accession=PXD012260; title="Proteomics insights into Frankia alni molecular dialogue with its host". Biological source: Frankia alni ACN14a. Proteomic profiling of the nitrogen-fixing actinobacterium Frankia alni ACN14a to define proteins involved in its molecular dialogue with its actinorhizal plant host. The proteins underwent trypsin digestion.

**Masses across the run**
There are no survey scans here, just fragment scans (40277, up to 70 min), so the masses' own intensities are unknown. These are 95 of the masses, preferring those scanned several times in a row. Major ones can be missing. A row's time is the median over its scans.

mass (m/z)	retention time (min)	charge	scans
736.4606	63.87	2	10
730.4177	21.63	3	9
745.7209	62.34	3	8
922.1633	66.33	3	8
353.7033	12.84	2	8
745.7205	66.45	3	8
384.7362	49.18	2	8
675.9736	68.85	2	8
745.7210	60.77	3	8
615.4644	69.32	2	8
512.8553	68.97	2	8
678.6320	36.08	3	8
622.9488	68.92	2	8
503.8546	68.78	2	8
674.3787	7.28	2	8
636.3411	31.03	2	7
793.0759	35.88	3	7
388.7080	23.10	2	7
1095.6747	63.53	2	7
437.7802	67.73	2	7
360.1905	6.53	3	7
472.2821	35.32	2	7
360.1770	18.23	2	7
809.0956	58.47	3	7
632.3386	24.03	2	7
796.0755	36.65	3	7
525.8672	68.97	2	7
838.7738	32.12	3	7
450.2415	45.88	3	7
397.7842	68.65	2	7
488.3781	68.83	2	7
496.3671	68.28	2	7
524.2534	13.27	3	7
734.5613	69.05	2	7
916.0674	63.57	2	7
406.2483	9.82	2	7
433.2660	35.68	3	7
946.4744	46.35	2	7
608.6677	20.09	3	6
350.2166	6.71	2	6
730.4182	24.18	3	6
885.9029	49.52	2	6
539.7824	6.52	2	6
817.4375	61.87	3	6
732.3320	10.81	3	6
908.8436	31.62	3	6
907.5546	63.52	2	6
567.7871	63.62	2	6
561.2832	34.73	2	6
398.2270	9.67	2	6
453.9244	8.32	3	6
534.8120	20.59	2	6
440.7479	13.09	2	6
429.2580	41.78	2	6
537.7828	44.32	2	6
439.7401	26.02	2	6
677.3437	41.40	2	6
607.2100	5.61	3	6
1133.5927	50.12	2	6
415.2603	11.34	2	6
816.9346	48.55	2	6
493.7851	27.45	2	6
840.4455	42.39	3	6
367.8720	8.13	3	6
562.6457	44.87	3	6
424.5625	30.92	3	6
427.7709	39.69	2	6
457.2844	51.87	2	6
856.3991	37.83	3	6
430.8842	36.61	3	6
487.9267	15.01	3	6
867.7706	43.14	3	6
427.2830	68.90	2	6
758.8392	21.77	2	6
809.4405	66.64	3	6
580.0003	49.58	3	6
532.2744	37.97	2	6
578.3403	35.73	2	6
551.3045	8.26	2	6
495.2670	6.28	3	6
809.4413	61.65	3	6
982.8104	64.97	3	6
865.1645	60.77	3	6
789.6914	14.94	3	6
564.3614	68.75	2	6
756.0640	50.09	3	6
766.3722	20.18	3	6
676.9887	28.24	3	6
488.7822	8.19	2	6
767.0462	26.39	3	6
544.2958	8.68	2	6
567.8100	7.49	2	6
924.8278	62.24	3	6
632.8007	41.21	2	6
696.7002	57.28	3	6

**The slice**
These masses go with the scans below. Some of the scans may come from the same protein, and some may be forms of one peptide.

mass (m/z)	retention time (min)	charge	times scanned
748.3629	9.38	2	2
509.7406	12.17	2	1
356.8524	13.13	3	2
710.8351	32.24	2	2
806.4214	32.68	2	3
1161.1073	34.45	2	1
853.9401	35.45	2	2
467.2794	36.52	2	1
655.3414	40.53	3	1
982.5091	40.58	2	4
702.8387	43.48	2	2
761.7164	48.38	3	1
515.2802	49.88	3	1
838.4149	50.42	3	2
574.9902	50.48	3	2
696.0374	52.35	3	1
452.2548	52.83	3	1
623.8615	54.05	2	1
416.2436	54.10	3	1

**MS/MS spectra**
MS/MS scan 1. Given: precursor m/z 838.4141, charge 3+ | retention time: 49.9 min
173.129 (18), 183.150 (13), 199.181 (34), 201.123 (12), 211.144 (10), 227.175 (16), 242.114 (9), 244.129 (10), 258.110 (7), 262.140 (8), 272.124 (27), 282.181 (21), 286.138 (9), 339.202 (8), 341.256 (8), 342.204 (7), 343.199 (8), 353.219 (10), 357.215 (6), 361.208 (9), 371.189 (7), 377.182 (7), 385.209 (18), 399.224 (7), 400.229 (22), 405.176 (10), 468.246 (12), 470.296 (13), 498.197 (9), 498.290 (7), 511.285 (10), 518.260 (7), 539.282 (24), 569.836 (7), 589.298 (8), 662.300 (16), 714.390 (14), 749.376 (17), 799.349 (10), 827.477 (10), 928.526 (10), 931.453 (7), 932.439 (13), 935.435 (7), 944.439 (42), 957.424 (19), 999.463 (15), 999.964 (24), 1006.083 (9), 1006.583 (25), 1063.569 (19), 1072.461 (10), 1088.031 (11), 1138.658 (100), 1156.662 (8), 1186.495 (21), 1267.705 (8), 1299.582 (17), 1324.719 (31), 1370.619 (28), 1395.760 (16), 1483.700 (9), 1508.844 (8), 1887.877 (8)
What each peak is: 262.140 (y2) | 361.208 (y3) | 662.300 (y6) | 799.349 (y7) | 957.424 (y9) | 1072.461 (y10) | 1186.495 (y11) | 1299.582 (y12) | 1370.619 (y13) | 1483.700 (y14) | 1887.877 (y18) | 944.439 (y18++) | 227.175 (b2) | 342.204 (b3) | 399.224 (b4) | 498.290 (b5) | 244.129 (y2-H2O) | 343.199 (y3-H2O) | 935.435 (y18-H2O++) | 999.463 (y19-H2O++) | 999.964 (y19-NH3++) | 199.181 (a2) | 470.296 (a5) | 242.114 (internal-PGS) | 272.124 (internal-DGV) | 286.138 (internal-LDG) | 385.209 (internal-LDGV) | 405.176 (internal-PGSY) | 518.260 (internal-PGSYL) | 589.298 (internal-PGSYLA)
Proposed sequence: LLDGVQPGSYLALNDGTHGEDVDK
Assignment confidence: very strong, 99%
From: S-adenosyl methyltransferase (FRAAL0152, Q0RUB2)

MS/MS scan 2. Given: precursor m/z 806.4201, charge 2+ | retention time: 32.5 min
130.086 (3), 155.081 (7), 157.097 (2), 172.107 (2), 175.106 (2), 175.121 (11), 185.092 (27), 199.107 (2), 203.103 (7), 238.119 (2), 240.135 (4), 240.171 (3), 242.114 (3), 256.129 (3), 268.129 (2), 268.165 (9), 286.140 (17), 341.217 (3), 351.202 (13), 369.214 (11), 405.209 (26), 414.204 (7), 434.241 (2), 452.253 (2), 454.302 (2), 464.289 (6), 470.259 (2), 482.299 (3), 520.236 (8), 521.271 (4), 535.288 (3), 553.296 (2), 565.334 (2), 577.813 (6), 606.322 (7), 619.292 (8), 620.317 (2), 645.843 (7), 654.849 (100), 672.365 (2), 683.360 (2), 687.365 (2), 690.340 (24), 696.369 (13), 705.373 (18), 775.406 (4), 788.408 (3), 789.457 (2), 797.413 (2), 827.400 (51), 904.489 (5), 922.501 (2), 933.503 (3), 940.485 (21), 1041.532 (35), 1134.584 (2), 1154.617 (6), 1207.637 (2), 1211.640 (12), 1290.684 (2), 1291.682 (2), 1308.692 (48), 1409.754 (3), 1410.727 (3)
What each peak is: 175.121 (y1) | 405.209 (y3) | 520.236 (y4) | 690.340 (y6) | 827.400 (y7) | 414.204 (y7++) | 940.485 (y8) | 1041.532 (y9) | 521.271 (y9++) | 1154.617 (y10) | 577.813 (y10++) | 1211.640 (y11) | 606.322 (y11++) | 1409.754 (y13) | 705.373 (y13++) | 203.103 (b2) | 922.501 (b9) | 1207.637 (b12) | 1308.692 (b13) | 654.849 (b13++) | 696.369 (y13-H2O++) | 185.092 (b2-H2O) | 286.140 (b3-H2O) | 553.296 (b6-H2O) | 904.489 (b9-H2O) | 645.843 (b13-H2O++) | 175.106 (a2) | 797.413 (precursor-H2O++) | 155.081 (internal-PG) | 199.107 (internal-TP) | 238.119 (internal-TPG-H2O) | 256.129 (internal-TPG) | 268.165 (internal-PGL) | 369.214 (internal-TPGL) | 482.299 (internal-PGLTI)
Proposed sequence: TTTPGLTIHAVDTER
Assignment confidence: very strong, 99%
From: Large ribosomal subunit protein uL3 (rplC, Q0RRS1)

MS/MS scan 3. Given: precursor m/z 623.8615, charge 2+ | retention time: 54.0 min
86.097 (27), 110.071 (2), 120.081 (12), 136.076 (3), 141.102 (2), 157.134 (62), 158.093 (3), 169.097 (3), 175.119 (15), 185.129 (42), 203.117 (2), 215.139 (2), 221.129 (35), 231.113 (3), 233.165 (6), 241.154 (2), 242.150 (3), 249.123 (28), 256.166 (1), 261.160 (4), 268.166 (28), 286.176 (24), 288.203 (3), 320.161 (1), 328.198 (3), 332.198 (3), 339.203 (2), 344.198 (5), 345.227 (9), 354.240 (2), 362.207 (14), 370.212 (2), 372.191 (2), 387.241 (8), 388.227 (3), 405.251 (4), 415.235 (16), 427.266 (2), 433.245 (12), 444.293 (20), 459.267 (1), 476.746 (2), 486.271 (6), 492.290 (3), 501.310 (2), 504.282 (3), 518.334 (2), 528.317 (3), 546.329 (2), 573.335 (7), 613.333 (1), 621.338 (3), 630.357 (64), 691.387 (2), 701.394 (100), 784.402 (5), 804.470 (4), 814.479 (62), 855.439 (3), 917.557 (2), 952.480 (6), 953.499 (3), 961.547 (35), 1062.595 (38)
What each peak is: 175.119 (y1) | 288.203 (y2) | 345.227 (y3) | 444.293 (y4) | 573.335 (y5) | 630.357 (y6) | 701.394 (y7) | 814.479 (y8) | 961.547 (y9) | 1062.595 (y10) | 185.129 (b2) | 286.176 (b3) | 433.245 (b4) | 546.329 (b5) | 158.093 (y1-NH3) | 328.198 (y3-NH3) | 427.266 (y4-NH3) | 613.333 (y6-NH3) | 268.166 (b3-H2O) | 415.235 (b4-H2O) | 528.317 (b5-H2O) | 157.134 (a2) | 405.251 (a4) | 518.334 (a5) | 215.139 (internal-IT) | 221.129 (internal-TF-CO) | 231.113 (internal-TF-H2O) | 233.165 (internal-FL-CO) | 242.150 (internal-LAG) | 249.123 (internal-TF) | 261.160 (internal-FL) | 332.198 (internal-FLA) | 344.198 (internal-ITF-H2O) | 362.207 (internal-ITF) | 86.097 (imm L/I) | 120.081 (imm F)
Proposed sequence: AITFLAGEVGIR
Assignment confidence: very strong, 99%
From: S-adenosyl methyltransferase (FRAAL0152, Q0RUB2)
Likely also present: AIALHQGLLPAYEGIFR, charge 3, m/z 623.69; its peaks: 256.166 (b3) | 492.290 (y4) | 621.338 (y5) | 691.387 (b7) | 784.402 (y6) | 804.470 (b8) | 855.439 (y7) | 917.557 (b9)

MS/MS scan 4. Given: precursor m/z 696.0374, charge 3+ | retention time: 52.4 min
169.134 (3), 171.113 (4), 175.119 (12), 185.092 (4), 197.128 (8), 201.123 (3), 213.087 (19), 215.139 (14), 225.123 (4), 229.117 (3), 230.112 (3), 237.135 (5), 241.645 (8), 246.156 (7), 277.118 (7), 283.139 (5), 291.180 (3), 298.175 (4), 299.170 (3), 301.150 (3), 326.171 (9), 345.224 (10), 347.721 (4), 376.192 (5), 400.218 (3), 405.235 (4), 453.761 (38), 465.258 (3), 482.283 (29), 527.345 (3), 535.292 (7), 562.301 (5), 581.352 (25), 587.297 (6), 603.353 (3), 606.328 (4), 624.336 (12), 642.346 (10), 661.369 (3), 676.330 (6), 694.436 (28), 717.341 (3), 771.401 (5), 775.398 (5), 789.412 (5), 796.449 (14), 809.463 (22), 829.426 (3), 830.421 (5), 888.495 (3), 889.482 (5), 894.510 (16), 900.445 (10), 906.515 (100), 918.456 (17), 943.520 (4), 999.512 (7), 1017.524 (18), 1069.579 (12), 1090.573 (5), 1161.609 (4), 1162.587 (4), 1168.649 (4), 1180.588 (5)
What each peak is: 175.119 (y1) | 246.156 (y2) | 345.224 (y3) | 482.283 (y4) | 241.645 (y4++) | 581.352 (y5) | 291.180 (y5++) | 694.436 (y6) | 347.721 (y6++) | 809.463 (y7) | 405.235 (y7++) | 906.515 (y8) | 453.761 (y8++) | 1069.579 (y9) | 535.292 (y9++) | 1168.649 (y10) | 642.346 (b6) | 789.412 (b7) | 918.456 (b8) | 1017.524 (b9) | 1180.588 (b10) | 465.258 (y4-NH3) | 889.482 (y8-NH3) | 225.123 (b2-H2O) | 624.336 (b6-H2O) | 771.401 (b7-H2O) | 900.445 (b8-H2O) | 999.512 (b9-H2O) | 1162.587 (b10-H2O) | 215.139 (a2) | 171.113 (internal-LG) | 185.092 (internal-PD-CO) | 201.123 (internal-EV-CO) | 213.087 (internal-PD) | 229.117 (internal-EV) | 237.135 (internal-VH) | 277.118 (internal-FE) | 301.150 (internal-GDK) | 326.171 (internal-PDI) | 400.218 (internal-GDKV) | 562.301 (internal-PDIVH) | 661.369 (internal-PDIVHV)
Proposed sequence: ELGDKVFEVYPDIVHVAR
Assignment confidence: very strong, 99%
From: S-adenosyl methyltransferase (FRAAL0152, Q0RUB2)

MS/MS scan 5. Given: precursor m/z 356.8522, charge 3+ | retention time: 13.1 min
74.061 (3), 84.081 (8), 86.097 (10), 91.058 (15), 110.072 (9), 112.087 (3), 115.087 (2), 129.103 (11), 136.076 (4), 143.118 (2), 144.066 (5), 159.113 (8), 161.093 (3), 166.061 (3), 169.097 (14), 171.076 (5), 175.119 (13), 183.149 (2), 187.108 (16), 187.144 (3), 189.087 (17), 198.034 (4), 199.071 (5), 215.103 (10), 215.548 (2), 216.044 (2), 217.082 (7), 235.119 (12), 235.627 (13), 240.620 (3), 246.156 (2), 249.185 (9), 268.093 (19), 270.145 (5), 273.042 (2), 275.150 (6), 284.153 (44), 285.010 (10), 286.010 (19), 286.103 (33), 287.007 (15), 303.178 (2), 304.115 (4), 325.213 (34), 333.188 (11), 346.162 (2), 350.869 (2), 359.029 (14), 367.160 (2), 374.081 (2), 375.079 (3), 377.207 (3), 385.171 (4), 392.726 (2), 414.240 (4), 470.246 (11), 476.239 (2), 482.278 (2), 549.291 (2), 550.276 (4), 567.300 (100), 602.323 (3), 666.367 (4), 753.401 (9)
What each peak is: 175.119 (y1) | 246.156 (y2) | 333.188 (y3) | 470.246 (y4) | 235.627 (y4++) | 567.300 (y5) | 284.153 (y5++) | 666.367 (y6) | 753.401 (y7) | 377.207 (y7++) | 215.103 (b2) | 549.291 (y5-H2O) | 550.276 (y5-NH3) | 275.150 (y5-H2O++) | 476.239 (y9-H2O++) | 385.171 (b4-H2O) | 187.108 (a2) | 161.093 (internal-TS-CO) | 171.076 (internal-TS-H2O) | 189.087 (internal-TS) | 199.071 (internal-DT-H2O) | 217.082 (internal-DT) | 235.119 (internal-PH) | 286.103 (internal-DTS-H2O) | 304.115 (internal-DTS) | 74.061 (imm T) | 110.072 (imm H) | 112.087 (imm R-NH3)
Proposed sequence: VDTSVPHSAR
Assignment confidence: very strong, 99%
From: S-adenosyl methyltransferase (FRAAL0152, Q0RUB2)

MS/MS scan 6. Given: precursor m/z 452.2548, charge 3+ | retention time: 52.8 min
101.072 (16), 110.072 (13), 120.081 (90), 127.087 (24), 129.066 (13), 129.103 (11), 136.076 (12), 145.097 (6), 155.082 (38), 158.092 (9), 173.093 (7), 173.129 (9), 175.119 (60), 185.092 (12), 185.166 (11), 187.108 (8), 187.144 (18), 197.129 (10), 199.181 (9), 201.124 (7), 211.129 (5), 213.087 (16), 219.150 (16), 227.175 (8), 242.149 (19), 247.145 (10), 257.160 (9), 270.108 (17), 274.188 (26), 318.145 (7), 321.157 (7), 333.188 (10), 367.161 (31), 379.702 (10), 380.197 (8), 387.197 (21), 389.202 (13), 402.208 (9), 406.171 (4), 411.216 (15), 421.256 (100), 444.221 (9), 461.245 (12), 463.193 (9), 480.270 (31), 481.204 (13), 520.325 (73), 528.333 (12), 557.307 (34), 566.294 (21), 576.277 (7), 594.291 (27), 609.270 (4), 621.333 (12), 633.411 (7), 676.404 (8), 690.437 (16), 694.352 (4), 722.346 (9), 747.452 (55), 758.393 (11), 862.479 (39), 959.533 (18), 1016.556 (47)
What each peak is: 175.119 (y1) | 274.188 (y2) | 421.256 (y3) | 211.129 (y3++) | 520.325 (y4) | 633.411 (y5) | 690.437 (y6) | 747.452 (y7) | 862.479 (y8) | 959.533 (y9) | 480.270 (y9++) | 1016.556 (y10) | 557.307 (y11++) | 129.066 (b2) | 242.149 (b3) | 722.346 (b9) | 158.092 (y1-NH3) | 257.160 (y2-NH3) | 101.072 (a2) | 694.352 (a9) | 127.087 (internal-PG-CO) | 155.082 (internal-PG) | 185.092 (internal-PD-CO) | 213.087 (internal-PD) | 219.150 (internal-VF-CO) | 247.145 (internal-VF) | 270.108 (internal-GPD) | 367.161 (internal-PGPD) | 481.204 (internal-PGPDGG) | 120.081 (imm F)
Proposed sequence: GAIPGPDGGLVFVR
Assignment confidence: very strong, 99%
From: Large ribosomal subunit protein uL3 (rplC, Q0RRS1)

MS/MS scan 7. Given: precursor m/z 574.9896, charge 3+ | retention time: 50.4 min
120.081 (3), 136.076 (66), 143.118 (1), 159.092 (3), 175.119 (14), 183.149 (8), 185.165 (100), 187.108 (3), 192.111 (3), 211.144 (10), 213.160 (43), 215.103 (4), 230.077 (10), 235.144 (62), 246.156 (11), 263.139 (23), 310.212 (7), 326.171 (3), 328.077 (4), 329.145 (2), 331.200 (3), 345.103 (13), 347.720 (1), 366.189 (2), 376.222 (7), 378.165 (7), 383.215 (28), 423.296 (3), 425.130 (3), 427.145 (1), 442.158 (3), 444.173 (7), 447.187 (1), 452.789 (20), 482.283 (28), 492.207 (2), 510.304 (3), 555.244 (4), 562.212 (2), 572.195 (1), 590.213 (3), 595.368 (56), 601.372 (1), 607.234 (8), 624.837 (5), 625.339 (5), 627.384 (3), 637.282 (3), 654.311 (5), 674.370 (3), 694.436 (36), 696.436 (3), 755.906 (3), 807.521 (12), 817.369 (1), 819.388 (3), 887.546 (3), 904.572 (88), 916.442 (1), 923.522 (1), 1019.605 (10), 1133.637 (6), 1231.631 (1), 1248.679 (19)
What each peak is: 175.119 (y1) | 246.156 (y2) | 383.215 (y3) | 192.111 (y3++) | 482.283 (y4) | 595.368 (y5) | 694.436 (y6) | 347.720 (y6++) | 807.521 (y7) | 904.572 (y8) | 452.789 (y8++) | 1019.605 (y9) | 510.304 (y9++) | 1133.637 (y10) | 1248.679 (y11) | 624.837 (y11++) | 674.370 (y12++) | 755.906 (y13++) | 213.160 (b2) | 376.222 (b3) | 819.388 (b7) | 916.442 (b8) | 366.189 (y3-NH3) | 887.546 (y8-NH3) | 185.165 (a2) | 183.149 (internal-PL-CO) | 187.108 (internal-VD-CO) | 211.144 (internal-PL) | 215.103 (internal-VD) | 230.077 (internal-DN) | 235.144 (internal-VY-CO) | 263.139 (internal-VY) | 310.212 (internal-PLV) | 326.171 (internal-DPL) | 329.145 (internal-VDN) | 345.103 (internal-DND) | 378.165 (internal-YVD) | 423.296 (internal-PLVL) | 442.158 (internal-DNDP) | 444.173 (internal-VDND) | 492.207 (internal-YVDN) | 136.076 (imm Y) | 625.339 (y11++ iso1)
Proposed sequence: IVYVDNDPLVLVHAR
Assignment confidence: strong, 90%
Other candidates: IVYVDNDPIVLVHAR - very weak, 10%
These differ only by I and L, which have the same mass.
From: S-adenosyl methyltransferase (FRAAL0152, Q0RUB2)

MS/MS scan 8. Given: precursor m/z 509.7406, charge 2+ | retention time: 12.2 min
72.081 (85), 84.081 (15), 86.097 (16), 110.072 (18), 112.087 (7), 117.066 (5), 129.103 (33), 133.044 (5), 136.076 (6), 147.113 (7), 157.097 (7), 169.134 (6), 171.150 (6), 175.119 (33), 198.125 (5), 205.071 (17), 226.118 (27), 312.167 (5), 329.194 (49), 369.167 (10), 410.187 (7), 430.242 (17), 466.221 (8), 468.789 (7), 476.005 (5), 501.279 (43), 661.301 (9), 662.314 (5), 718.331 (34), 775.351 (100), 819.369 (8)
What each peak is: 175.119 (y1) | 329.194 (y3) | 430.242 (y4) | 501.279 (y5) | 718.331 (y7) | 775.351 (y8) | 312.167 (y3-NH3) | 226.118 (b3-H2O) | 117.066 (a2) | 129.103 (internal-VG-CO) | 157.097 (internal-VG) | 72.081 (imm V) | 112.087 (imm R-NH3) | 133.044 (imm C(cam))
Proposed sequence: GSVGGC(+57.02)ATPGR
Assignment confidence: very strong, 99%
From: Large ribosomal subunit protein uL3 (rplC, Q0RRS1)

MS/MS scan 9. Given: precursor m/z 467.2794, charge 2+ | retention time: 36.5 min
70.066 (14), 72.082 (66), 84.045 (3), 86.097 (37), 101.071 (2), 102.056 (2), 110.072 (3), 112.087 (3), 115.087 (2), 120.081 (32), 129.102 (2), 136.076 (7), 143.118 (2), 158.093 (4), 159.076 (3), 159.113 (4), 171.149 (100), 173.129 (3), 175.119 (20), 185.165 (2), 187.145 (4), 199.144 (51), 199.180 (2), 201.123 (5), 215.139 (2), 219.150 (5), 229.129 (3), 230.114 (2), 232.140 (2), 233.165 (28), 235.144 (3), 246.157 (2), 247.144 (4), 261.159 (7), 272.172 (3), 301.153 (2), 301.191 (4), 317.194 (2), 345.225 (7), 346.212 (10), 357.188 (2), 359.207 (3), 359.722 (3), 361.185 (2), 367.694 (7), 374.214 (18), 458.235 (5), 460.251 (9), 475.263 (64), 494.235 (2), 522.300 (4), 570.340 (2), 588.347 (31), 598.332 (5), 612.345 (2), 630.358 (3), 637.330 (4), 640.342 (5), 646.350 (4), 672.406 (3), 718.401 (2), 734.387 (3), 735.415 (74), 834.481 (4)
What each peak is: 175.119 (y1) | 232.140 (y2) | 345.225 (y3) | 159.076 (b2) | 230.114 (b3) | 158.093 (y1-NH3) | 72.082 (imm V) | 86.097 (imm L/I) | 112.087 (imm R-NH3) | 120.081 (imm F)
Proposed sequence: SAAFLVLGR
Assignment confidence: weak, 55%
From: Signaling protein with a PAS domain (FRAAL0771, Q0RSL8), if the peptide is right
Likely also present: RLGAAEVAGIVGER, charge 3, m/z 466.60; its peaks: 361.185 (y3) | 460.251 (y4) | 598.332 (b6) | 630.358 (y6)

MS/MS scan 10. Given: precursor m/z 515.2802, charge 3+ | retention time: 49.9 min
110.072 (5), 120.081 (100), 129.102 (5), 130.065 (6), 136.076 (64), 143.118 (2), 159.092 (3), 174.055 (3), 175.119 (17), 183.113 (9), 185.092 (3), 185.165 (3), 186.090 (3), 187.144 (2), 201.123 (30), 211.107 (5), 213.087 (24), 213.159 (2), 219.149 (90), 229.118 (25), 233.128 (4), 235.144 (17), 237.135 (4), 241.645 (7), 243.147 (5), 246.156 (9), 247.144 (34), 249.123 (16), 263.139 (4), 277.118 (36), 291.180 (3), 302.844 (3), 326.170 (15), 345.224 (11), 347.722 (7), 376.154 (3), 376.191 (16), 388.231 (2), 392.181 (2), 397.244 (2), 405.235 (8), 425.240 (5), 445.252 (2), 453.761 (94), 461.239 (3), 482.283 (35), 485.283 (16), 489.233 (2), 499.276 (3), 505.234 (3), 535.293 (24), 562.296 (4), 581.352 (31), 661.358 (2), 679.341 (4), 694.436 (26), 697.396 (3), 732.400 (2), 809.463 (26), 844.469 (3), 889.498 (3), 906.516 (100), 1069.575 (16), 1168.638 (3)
Compared with scan 4, this peptide measures about 542.27 Da lighter. Shared peaks include that scan's y6++, y7, y7++, y8, y8++, y9, y9++ and y10. Shifted by that mass: that scan's b7 to 247.144 (b2 here), b8 to 376.191 (b3 here).
What each peak is: 175.119 (y1) | 246.156 (y2) | 345.224 (y3) | 482.283 (y4) | 241.645 (y4++) | 581.352 (y5) | 291.180 (y5++) | 694.436 (y6) | 347.722 (y6++) | 809.463 (y7) | 405.235 (y7++) | 906.516 (y8) | 453.761 (y8++) | 1069.575 (y9) | 535.293 (y9++) | 1168.638 (y10) | 247.144 (b2) | 376.191 (b3) | 445.252 (y8-NH3++) | 219.149 (a2) | 185.092 (internal-PD-CO) | 185.165 (internal-IV-CO) | 201.123 (internal-EV-CO) | 211.107 (internal-EV-H2O) | 213.087 (internal-PD) | 213.159 (internal-IV) | 229.118 (internal-EV) | 235.144 (internal-VY-CO) | 237.135 (internal-VH) | 249.123 (internal-FE-CO) | 263.139 (internal-VY) | 277.118 (internal-FE) | 326.170 (internal-PDI) | 392.181 (internal-EVY) | 425.240 (internal-PDIV) | 489.233 (internal-EVYP) | 562.296 (internal-PDIVH) | 110.072 (imm H) | 120.081 (imm F) | 136.076 (imm Y)
Proposed sequence: VFEVYPDIVHVAR
Assignment confidence: very strong, 99%
From: S-adenosyl methyltransferase (FRAAL0152, Q0RUB2)

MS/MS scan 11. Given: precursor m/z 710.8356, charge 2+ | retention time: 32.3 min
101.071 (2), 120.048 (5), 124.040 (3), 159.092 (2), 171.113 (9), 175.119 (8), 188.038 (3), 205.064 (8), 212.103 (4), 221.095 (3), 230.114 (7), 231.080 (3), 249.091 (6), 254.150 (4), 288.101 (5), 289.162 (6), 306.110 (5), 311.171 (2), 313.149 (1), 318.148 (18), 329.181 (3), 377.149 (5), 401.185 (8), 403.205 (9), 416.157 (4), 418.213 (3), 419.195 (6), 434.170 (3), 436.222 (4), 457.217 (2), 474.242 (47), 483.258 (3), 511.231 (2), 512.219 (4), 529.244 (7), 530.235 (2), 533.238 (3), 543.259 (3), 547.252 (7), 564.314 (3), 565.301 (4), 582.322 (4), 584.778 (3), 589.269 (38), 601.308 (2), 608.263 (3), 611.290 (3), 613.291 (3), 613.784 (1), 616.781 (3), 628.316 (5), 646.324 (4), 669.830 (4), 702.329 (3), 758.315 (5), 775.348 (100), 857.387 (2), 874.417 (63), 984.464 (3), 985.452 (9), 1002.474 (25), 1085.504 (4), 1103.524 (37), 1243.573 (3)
What each peak is: 175.119 (y1) | 289.162 (y2) | 403.205 (y3) | 474.242 (y4) | 589.269 (y5) | 775.348 (y6) | 874.417 (y7) | 1002.474 (y8) | 1103.524 (y9) | 171.113 (b2) | 318.148 (b3) | 419.195 (b4) | 547.252 (b5) | 646.324 (b6) | 457.217 (y4-NH3) | 758.315 (y6-NH3) | 857.387 (y7-NH3) | 984.464 (y8-H2O) | 985.452 (y8-NH3) | 1085.504 (y9-H2O) | 543.259 (y9-H2O++) | 616.781 (y10-H2O++) | 254.150 (b3-CH4SO) | 401.185 (b4-H2O) | 483.258 (b5-CH4SO) | 529.244 (b5-H2O) | 582.322 (b6-CH4SO) | 628.316 (b6-H2O) | 702.329 (precursor-NH3++) | 205.064 (internal-GM(+15.99)) | 212.103 (internal-TQ-H2O) | 221.095 (internal-M(+15.99)T-CO) | 230.114 (internal-TQ) | 231.080 (internal-M(+15.99)T-H2O) | 249.091 (internal-M(+15.99)T) | 288.101 (internal-GM(+15.99)T-H2O) | 306.110 (internal-GM(+15.99)T) | 311.171 (internal-TQV-H2O) | 329.181 (internal-TQV) | 377.149 (internal-M(+15.99)TQ) | 434.170 (internal-GM(+15.99)TQ) | 101.071 (imm Q) | 159.092 (imm W)
Proposed sequence: LGM(+15.99)TQVWDANNR
Assignment confidence: very strong, 99%
From: Large ribosomal subunit protein uL3 (rplC, Q0RRS1)

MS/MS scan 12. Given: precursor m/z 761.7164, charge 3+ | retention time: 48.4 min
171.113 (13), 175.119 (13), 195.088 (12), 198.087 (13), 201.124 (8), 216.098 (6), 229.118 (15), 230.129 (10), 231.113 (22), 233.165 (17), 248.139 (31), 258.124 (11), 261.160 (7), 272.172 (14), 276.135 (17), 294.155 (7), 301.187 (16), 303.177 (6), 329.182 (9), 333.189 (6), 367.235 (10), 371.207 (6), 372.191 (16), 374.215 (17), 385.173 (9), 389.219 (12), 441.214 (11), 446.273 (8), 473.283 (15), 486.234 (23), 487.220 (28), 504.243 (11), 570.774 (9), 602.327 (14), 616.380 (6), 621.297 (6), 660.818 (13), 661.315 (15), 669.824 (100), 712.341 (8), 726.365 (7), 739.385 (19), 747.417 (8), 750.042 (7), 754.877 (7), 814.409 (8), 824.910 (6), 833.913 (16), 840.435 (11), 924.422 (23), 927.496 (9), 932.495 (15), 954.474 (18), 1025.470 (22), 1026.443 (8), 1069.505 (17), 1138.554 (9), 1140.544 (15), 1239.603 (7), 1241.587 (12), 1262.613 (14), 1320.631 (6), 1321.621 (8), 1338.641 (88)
What each peak is: 175.119 (y1) | 303.177 (y2) | 374.215 (y3) | 473.283 (y4) | 602.327 (y5) | 739.385 (y6) | 840.435 (y7) | 954.474 (y8) | 1069.505 (y9) | 1140.544 (y10) | 570.774 (y10++) | 1241.587 (y11) | 621.297 (y11++) | 1338.641 (y12) | 669.824 (y12++) | 726.365 (y13++) | 754.877 (y14++) | 833.913 (y16++) | 276.135 (b2) | 389.219 (b3) | 504.243 (b4) | 1320.631 (y12-H2O) | 1321.621 (y12-NH3) | 660.818 (y12-H2O++) | 661.315 (y12-NH3++) | 824.910 (y16-H2O++) | 258.124 (b2-H2O) | 371.207 (b3-H2O) | 372.191 (b3-NH3) | 486.234 (b4-H2O) | 487.220 (b4-NH3) | 814.409 (b8-H2O) | 927.496 (b9-H2O) | 248.139 (a2) | 171.113 (internal-IG) | 198.087 (internal-NT-H2O) | 201.124 (internal-LD-CO) | 216.098 (internal-NT) | 229.118 (internal-LD) | 329.182 (internal-IGTG) | 385.173 (internal-PTAD)
Proposed sequence: QFLDIGTGLPTADNTHEVAQR
Assignment confidence: very strong, 99%
From: S-adenosyl methyltransferase (FRAAL0152, Q0RUB2)
Likely also present: FLSDQGQMAVLTGR, charge 2, m/z 761.89; its peaks: 261.160 (b2) | 333.189 (y3) | 446.273 (y4) | 616.380 (y6) | 747.417 (y7) | 932.495 (y9) | 1262.613 (y12)

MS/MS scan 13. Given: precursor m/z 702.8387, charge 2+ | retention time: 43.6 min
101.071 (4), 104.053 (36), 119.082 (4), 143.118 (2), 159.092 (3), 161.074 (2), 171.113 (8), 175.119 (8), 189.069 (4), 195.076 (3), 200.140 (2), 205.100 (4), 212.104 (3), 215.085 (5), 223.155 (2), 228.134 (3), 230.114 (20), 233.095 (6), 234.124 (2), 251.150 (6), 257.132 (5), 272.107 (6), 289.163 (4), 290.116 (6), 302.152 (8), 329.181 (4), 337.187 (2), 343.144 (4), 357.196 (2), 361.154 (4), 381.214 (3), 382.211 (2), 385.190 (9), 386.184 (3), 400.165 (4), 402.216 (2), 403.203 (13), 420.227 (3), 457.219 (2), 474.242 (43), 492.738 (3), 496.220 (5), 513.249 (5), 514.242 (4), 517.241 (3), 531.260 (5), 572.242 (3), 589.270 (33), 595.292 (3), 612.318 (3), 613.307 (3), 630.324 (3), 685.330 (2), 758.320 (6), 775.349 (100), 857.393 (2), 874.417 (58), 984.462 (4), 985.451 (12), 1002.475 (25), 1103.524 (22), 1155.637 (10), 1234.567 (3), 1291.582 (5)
Relative to scan 11, the neutral mass is about 15.99 Da lighter. Shared peaks include scan 11's b2, y1, y2, y4, y5, y6, y7 and y9. Shifted by that mass: that scan's b3 to 302.152, b4 to 403.203, b5 to 531.260, b6 to 630.324.
What each peak is: 175.119 (y1) | 289.163 (y2) | 474.242 (y4) | 589.270 (y5) | 775.349 (y6) | 874.417 (y7) | 1103.524 (y9) | 1234.567 (y10) | 1291.582 (y11) | 171.113 (b2) | 302.152 (b3) | 403.203 (b4) | 531.260 (b5) | 630.324 (b6) | 1002.475 (b9) | 457.219 (y4-NH3) | 572.242 (y5-NH3) | 758.320 (y6-NH3) | 857.393 (y7-NH3) | 492.738 (y8-H2O++) | 385.190 (b4-H2O) | 513.249 (b5-H2O) | 612.318 (b6-H2O) | 613.307 (b6-NH3) | 984.462 (b9-H2O) | 985.451 (b9-NH3) | 143.118 (a2) | 161.074 (internal-GM-CO) | 189.069 (internal-GM) | 200.140 (internal-QV-CO) | 205.100 (internal-MT-CO) | 212.104 (internal-TQ-H2O) | 215.085 (internal-MT-H2O) | 228.134 (internal-QV) | 230.114 (internal-TQ) | 233.095 (internal-MT) | 272.107 (internal-GMT-H2O) | 290.116 (internal-GMT) | 329.181 (internal-TQV) | 343.144 (internal-MTQ-H2O) | 361.154 (internal-MTQ) | 101.071 (imm Q) | 104.053 (imm M) | 159.092 (imm W)
Proposed sequence: LGMTQVWDANNR
Assignment confidence: very strong, 99%
From: Large ribosomal subunit protein uL3 (rplC, Q0RRS1)

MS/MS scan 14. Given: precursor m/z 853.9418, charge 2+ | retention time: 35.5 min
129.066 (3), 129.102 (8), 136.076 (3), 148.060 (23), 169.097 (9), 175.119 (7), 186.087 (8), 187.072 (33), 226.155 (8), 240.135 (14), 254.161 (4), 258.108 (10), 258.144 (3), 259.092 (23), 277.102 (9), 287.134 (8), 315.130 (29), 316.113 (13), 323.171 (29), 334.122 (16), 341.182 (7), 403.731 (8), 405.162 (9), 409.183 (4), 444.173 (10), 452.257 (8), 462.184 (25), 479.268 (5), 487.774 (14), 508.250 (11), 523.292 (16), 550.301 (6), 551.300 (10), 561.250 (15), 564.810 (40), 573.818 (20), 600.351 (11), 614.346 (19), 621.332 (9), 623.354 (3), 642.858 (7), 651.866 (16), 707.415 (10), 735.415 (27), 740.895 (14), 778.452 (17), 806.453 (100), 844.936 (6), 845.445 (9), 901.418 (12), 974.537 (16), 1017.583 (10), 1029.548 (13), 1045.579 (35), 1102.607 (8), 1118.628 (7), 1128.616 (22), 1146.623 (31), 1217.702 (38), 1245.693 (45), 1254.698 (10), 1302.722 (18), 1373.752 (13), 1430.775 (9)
What each peak is: 148.060 (y1) | 277.102 (y2) | 334.122 (y3) | 405.162 (y4) | 462.184 (y5) | 561.250 (y6) | 901.418 (y10) | 254.161 (b2) | 551.300 (b5) | 735.415 (b7) | 806.453 (b8) | 452.257 (b9++) | 974.537 (b10) | 487.774 (b10++) | 1045.579 (b11) | 523.292 (b11++) | 1146.623 (b12) | 573.818 (b12++) | 1245.693 (b13) | 623.354 (b13++) | 1302.722 (b14) | 651.866 (b14++) | 1373.752 (b15) | 1430.775 (b16) | 259.092 (y2-H2O) | 316.113 (y3-H2O) | 444.173 (y5-H2O) | 479.268 (b10-NH3++) | 1128.616 (b12-H2O) | 564.810 (b12-H2O++) | 614.346 (b13-H2O++) | 642.858 (b14-H2O++) | 707.415 (a7) | 778.452 (a8) | 1017.583 (a11) | 1118.628 (a12) | 1217.702 (a13) | 844.936 (precursor-H2O++) | 129.066 (internal-GA) | 169.097 (internal-PA) | 186.087 (internal-GAG) | 187.072 (internal-GE) | 240.135 (internal-APA) | 258.108 (internal-AGE) | 258.144 (internal-TVG) | 315.130 (internal-GAGE) | 341.182 (internal-PAAT) | 845.445 (precursor-H2O++ iso1)
Proposed sequence: RPAPEAIAPAATVGAGEE
Assignment confidence: very strong, 99%
From: Large ribosomal subunit protein uL3 (rplC, Q0RRS1)

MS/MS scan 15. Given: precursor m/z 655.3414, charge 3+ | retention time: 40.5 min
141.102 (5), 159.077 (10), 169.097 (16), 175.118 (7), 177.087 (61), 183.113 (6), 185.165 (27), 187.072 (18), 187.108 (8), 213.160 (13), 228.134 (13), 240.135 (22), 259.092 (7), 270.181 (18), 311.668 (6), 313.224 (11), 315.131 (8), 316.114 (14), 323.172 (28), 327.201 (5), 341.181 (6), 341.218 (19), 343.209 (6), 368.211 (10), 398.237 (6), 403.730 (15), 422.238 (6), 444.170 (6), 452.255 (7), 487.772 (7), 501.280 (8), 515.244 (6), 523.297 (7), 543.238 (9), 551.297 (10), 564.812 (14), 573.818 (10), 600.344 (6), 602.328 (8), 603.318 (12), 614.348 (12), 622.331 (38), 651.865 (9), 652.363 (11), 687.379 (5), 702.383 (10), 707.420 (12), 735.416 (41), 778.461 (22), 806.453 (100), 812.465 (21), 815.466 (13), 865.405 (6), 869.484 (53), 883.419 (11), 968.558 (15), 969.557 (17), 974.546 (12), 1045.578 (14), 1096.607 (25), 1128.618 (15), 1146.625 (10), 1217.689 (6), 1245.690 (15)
Compared with scan 14, the neutral mass is about 257.13 Da heavier. Shared peaks include scan 14's b10, b10++, b11, b11++, b12, b12++, b13 and b14++.
What each peak is: 177.087 (y2) | 551.297 (b5) | 622.331 (b6) | 311.668 (b6++) | 735.416 (b7) | 368.211 (b7++) | 806.453 (b8) | 403.730 (b8++) | 452.255 (b9++) | 974.546 (b10) | 487.772 (b10++) | 1045.578 (b11) | 523.297 (b11++) | 1146.625 (b12) | 573.818 (b12++) | 1245.690 (b13) | 651.865 (b14++) | 687.379 (b15++) | 159.077 (y2-H2O) | 1128.618 (b12-H2O) | 564.812 (b12-H2O++) | 614.348 (b13-H2O++) | 707.420 (a7) | 778.461 (a8) | 141.102 (internal-PA-CO) | 169.097 (internal-PA) | 187.072 (internal-GE) | 187.108 (internal-VS) | 228.134 (internal-VGA) | 240.135 (internal-APA) | 259.092 (internal-EE) | 315.131 (internal-GAGE) | 316.114 (internal-GEE) | 341.181 (internal-PAAT) | 652.363 (b14++ iso1)
Proposed sequence: RPAPEAIAPAATVGAGEEVSA
Assignment confidence: very strong, 99%
From: Large ribosomal subunit protein uL3 (rplC, Q0RRS1)
Likely also present: LVGAVGPLTGTPAR, charge 2, m/z 654.89; its peaks: 175.118 (y1) | 213.160 (b2) | 270.181 (b3) | 341.218 (b4) | 343.209 (y3) | 501.280 (y5) | 602.328 (y6) | 812.465 (y8) | 869.484 (y9) | 968.558 (y10) | 1096.607 (y12)

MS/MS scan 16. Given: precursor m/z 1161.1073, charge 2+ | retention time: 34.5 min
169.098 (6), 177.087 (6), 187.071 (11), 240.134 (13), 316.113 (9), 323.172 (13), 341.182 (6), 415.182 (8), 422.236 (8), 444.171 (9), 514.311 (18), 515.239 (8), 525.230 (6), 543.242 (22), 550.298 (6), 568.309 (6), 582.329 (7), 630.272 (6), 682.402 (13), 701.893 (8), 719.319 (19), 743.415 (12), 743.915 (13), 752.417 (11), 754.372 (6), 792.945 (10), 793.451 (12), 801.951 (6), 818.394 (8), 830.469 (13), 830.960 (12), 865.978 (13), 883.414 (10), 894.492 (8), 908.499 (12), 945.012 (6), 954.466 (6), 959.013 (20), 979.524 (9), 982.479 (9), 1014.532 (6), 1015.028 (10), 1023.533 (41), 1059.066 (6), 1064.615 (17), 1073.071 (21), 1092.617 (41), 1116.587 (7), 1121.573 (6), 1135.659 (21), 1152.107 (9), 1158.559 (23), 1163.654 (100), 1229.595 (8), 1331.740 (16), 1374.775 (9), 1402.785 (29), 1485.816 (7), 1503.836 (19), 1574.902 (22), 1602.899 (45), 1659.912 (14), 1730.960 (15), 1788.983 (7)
Relative to scan 15, the neutral mass is about 357.20 Da heavier. Recurring here: that scan's y2. Moved by the same mass, divided by the ion's charge: that scan's b5 to 908.499 (b9 here), b6 to 979.524 (b10 here), b7 to 1092.617 (b11 here), b8 to 1163.654 (b12 here), b8++ to 582.329 (b12++ here).
What each peak is: 177.087 (y2) | 719.319 (y8) | 818.394 (y9) | 1158.559 (y13) | 1229.595 (y14) | 514.311 (b5) | 682.402 (b7) | 908.499 (b9) | 979.524 (b10) | 1092.617 (b11) | 1163.654 (b12) | 582.329 (b12++) | 1331.740 (b14) | 1402.785 (b15) | 701.893 (b15++) | 1503.836 (b16) | 752.417 (b16++) | 1602.899 (b17) | 801.951 (b17++) | 1659.912 (b18) | 830.469 (b18++) | 1730.960 (b19) | 865.978 (b19++) | 894.492 (b20++) | 959.013 (b21++) | 1023.533 (b22++) | 1073.071 (b23++) | 1116.587 (b24++) | 341.182 (b4-NH3) | 1485.816 (b16-H2O) | 743.415 (b16-H2O++) | 743.915 (b16-NH3++) | 792.945 (b17-H2O++) | 793.451 (b17-NH3++) | 1014.532 (b22-H2O++) | 1015.028 (b22-NH3++) | 1064.615 (a11) | 1135.659 (a12) | 1574.902 (a17) | 1152.107 (precursor-H2O++) | 169.098 (internal-PA) | 187.071 (internal-GE) | 240.134 (internal-APA) | 316.113 (internal-GEE) | 415.182 (internal-GEEV)
Proposed sequence: SAAKRPAPEAIAPAATVGAGEEVSA
Assignment confidence: very strong, 99%
From: Large ribosomal subunit protein uL3 (rplC, Q0RRS1)

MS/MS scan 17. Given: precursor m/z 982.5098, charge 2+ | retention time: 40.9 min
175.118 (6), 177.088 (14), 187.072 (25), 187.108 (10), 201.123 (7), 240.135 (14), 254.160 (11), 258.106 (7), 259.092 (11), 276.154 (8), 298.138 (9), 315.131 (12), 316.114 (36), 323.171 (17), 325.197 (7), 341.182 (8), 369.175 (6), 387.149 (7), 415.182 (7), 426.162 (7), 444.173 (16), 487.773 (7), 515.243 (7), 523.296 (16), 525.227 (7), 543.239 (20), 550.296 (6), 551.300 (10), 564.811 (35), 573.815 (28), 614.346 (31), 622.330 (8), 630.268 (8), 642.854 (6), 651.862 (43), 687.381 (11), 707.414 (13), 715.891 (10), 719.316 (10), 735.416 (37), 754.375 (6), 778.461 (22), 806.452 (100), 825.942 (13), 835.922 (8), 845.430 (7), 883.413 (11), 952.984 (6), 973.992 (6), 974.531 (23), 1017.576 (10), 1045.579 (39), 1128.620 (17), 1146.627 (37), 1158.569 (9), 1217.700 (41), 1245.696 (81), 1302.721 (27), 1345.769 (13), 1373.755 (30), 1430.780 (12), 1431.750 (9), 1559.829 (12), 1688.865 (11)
The same neutral mass as scan 15, at another charge and at about the same time. The peaks in common include that scan's b11, b11++, b12, b12++, b13, b14++, b15++ and y2.
What each peak is: 177.088 (y2) | 276.154 (y3) | 719.316 (y8) | 1158.569 (y13) | 254.160 (b2) | 325.197 (b3) | 551.300 (b5) | 622.330 (b6) | 735.416 (b7) | 806.452 (b8) | 974.531 (b10) | 487.773 (b10++) | 1045.579 (b11) | 523.296 (b11++) | 1146.627 (b12) | 573.815 (b12++) | 1245.696 (b13) | 1302.721 (b14) | 651.862 (b14++) | 1373.755 (b15) | 687.381 (b15++) | 1430.780 (b16) | 715.891 (b16++) | 1559.829 (b17) | 1688.865 (b18) | 1128.620 (b12-H2O) | 564.811 (b12-H2O++) | 614.346 (b13-H2O++) | 642.854 (b14-H2O++) | 835.922 (b18-H2O++) | 778.461 (a8) | 1217.700 (a13) | 973.992 (precursor-NH3++) | 187.072 (internal-GE) | 187.108 (internal-VS) | 201.123 (internal-TV) | 240.135 (internal-APA) | 258.106 (internal-AGE) | 259.092 (internal-EE) | 298.138 (internal-APE) | 315.131 (internal-GAGE) | 316.114 (internal-GEE) | 341.182 (internal-PAAT) | 369.175 (internal-APEA) | 387.149 (internal-AGEE) | 415.182 (internal-GEEV)
Proposed sequence: RPAPEAIAPAATVGAGEEVSA
Assignment confidence: very strong, 99%
From: Large ribosomal subunit protein uL3 (rplC, Q0RRS1)

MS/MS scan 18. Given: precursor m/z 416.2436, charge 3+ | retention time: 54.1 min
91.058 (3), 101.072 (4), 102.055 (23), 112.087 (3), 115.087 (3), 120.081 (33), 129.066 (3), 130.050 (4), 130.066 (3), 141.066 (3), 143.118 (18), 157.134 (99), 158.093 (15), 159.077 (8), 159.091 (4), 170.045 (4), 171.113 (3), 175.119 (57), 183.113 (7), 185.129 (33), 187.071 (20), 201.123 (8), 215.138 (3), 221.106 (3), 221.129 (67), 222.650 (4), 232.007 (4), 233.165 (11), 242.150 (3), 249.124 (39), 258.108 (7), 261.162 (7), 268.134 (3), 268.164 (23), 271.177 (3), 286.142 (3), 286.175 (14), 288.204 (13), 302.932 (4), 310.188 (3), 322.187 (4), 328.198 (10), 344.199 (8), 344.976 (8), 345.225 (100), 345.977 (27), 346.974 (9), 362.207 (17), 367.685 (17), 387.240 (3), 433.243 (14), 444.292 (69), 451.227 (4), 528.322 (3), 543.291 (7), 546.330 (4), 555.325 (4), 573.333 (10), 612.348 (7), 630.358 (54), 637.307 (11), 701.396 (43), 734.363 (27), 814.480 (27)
The same neutral mass as scan 3, in a different charge state and at about the same time. The peaks in common include scan 3's y1, y2, y3, y4, y5, y6, y7 and y8.
What each peak is: 175.119 (y1) | 288.204 (y2) | 345.225 (y3) | 444.292 (y4) | 222.650 (y4++) | 573.333 (y5) | 630.358 (y6) | 701.396 (y7) | 814.480 (y8) | 185.129 (b2) | 286.175 (b3) | 433.243 (b4) | 546.330 (b5) | 158.093 (y1-NH3) | 271.177 (y2-NH3) | 328.198 (y3-NH3) | 555.325 (y5-H2O) | 612.348 (y6-H2O) | 268.164 (b3-H2O) | 528.322 (b5-H2O) | 157.134 (a2) | 101.072 (internal-AG-CO) | 129.066 (internal-AG) | 143.118 (internal-GI-CO) | 159.077 (internal-GE-CO) | 171.113 (internal-GI) | 187.071 (internal-GE) | 215.138 (internal-IT) | 221.129 (internal-TF-CO) | 233.165 (internal-FL-CO) | 242.150 (internal-LAG) | 249.124 (internal-TF) | 258.108 (internal-AGE) | 261.162 (internal-FL) | 286.142 (internal-GEV) | 344.199 (internal-ITF-H2O) | 362.207 (internal-ITF) | 102.055 (imm E) | 112.087 (imm R-NH3) | 120.081 (imm F)
Proposed sequence: AITFLAGEVGIR
Assignment confidence: very strong, 99%
From: S-adenosyl methyltransferase (FRAAL0152, Q0RUB2)

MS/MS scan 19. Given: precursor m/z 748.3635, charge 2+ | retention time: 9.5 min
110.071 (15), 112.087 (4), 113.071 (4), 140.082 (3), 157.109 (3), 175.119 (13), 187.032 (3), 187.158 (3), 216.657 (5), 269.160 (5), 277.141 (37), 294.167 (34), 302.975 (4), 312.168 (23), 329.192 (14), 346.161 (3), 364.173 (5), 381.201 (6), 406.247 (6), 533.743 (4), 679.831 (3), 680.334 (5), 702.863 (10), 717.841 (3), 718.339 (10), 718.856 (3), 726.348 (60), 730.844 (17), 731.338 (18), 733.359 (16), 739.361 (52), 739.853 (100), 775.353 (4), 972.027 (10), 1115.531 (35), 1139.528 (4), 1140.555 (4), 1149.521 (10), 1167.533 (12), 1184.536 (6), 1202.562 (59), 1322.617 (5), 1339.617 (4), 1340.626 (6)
Compared with scan 8, the neutral mass is about 477.25 Da heavier. Recurring here: that scan's y1, y3, y7 and y8.
What each peak is: 175.119 (y1) | 329.192 (y3) | 718.339 (y7) | 775.353 (y8) | 1115.531 (y12) | 1202.562 (y13) | 679.831 (y14++) | 294.167 (b2) | 381.201 (b3) | 533.743 (b11++) | 1167.533 (b12) | 157.109 (y1-H2O) | 312.168 (y3-NH3) | 1184.536 (y13-H2O) | 1340.626 (y14-H2O) | 277.141 (b2-NH3) | 364.173 (b3-NH3) | 1149.521 (b12-H2O) | 739.361 (precursor-H2O++) | 739.853 (precursor-NH3++) | 110.071 (imm H) | 112.087 (imm R-NH3) | 680.334 (y14++ iso1)
Proposed sequence: HRSPGSVGGC(+57.02)ATPGR
Assignment confidence: very strong, 99%
From: Large ribosomal subunit protein uL3 (rplC, Q0RRS1)

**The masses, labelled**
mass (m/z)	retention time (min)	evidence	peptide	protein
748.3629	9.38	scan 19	HRSPGSVGGC(+57.02)ATPGR	rplC
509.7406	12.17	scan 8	GSVGGC(+57.02)ATPGR	rplC
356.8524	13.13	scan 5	VDTSVPHSAR	S-adenosyl methyltransferase (Q0RUB2)
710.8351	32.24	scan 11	LGM(+15.99)TQVWDANNR	rplC
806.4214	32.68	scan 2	TTTPGLTIHAVDTER	rplC
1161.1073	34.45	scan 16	SAAKRPAPEAIAPAATVGAGEEVSA	rplC
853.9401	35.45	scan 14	RPAPEAIAPAATVGAGEE	rplC
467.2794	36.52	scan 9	SAAFLVLGR (uncertain)	Signaling protein with a PAS domain (Q0RSL8), if the peptide is right
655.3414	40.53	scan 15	RPAPEAIAPAATVGAGEEVSA	rplC
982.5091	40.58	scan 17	RPAPEAIAPAATVGAGEEVSA	rplC
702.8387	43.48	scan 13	LGMTQVWDANNR	rplC
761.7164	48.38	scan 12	QFLDIGTGLPTADNTHEVAQR	S-adenosyl methyltransferase (Q0RUB2)
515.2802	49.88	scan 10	VFEVYPDIVHVAR	S-adenosyl methyltransferase (Q0RUB2)
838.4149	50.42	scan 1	LLDGVQPGSYLALNDGTHGEDVDK	S-adenosyl methyltransferase (Q0RUB2)
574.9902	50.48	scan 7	IVYVDNDPLVLVHAR	S-adenosyl methyltransferase (Q0RUB2)
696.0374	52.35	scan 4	ELGDKVFEVYPDIVHVAR	S-adenosyl methyltransferase (Q0RUB2)
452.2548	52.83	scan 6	GAIPGPDGGLVFVR	rplC
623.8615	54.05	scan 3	AITFLAGEVGIR	S-adenosyl methyltransferase (Q0RUB2)
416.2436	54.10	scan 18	AITFLAGEVGIR	S-adenosyl methyltransferase (Q0RUB2)

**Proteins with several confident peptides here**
- Scans 1, 3, 4, 5, 7, 10, 12 and 18: 7 peptides of S-adenosyl methyltransferase (FRAAL0152, Q0RUB2). These scans cover residues 24-33, 50-67, 76-108, 115-129 and 191-214 of its 275 residues.
- Scans 2, 6, 8, 11, 13, 14, 15, 16, 17 and 19: 8 peptides of Large ribosomal subunit protein uL3 (rplC, Q0RRS1). These scans cover residues 14-25, 145-159, 175-189 and 196-234 of its 234 residues.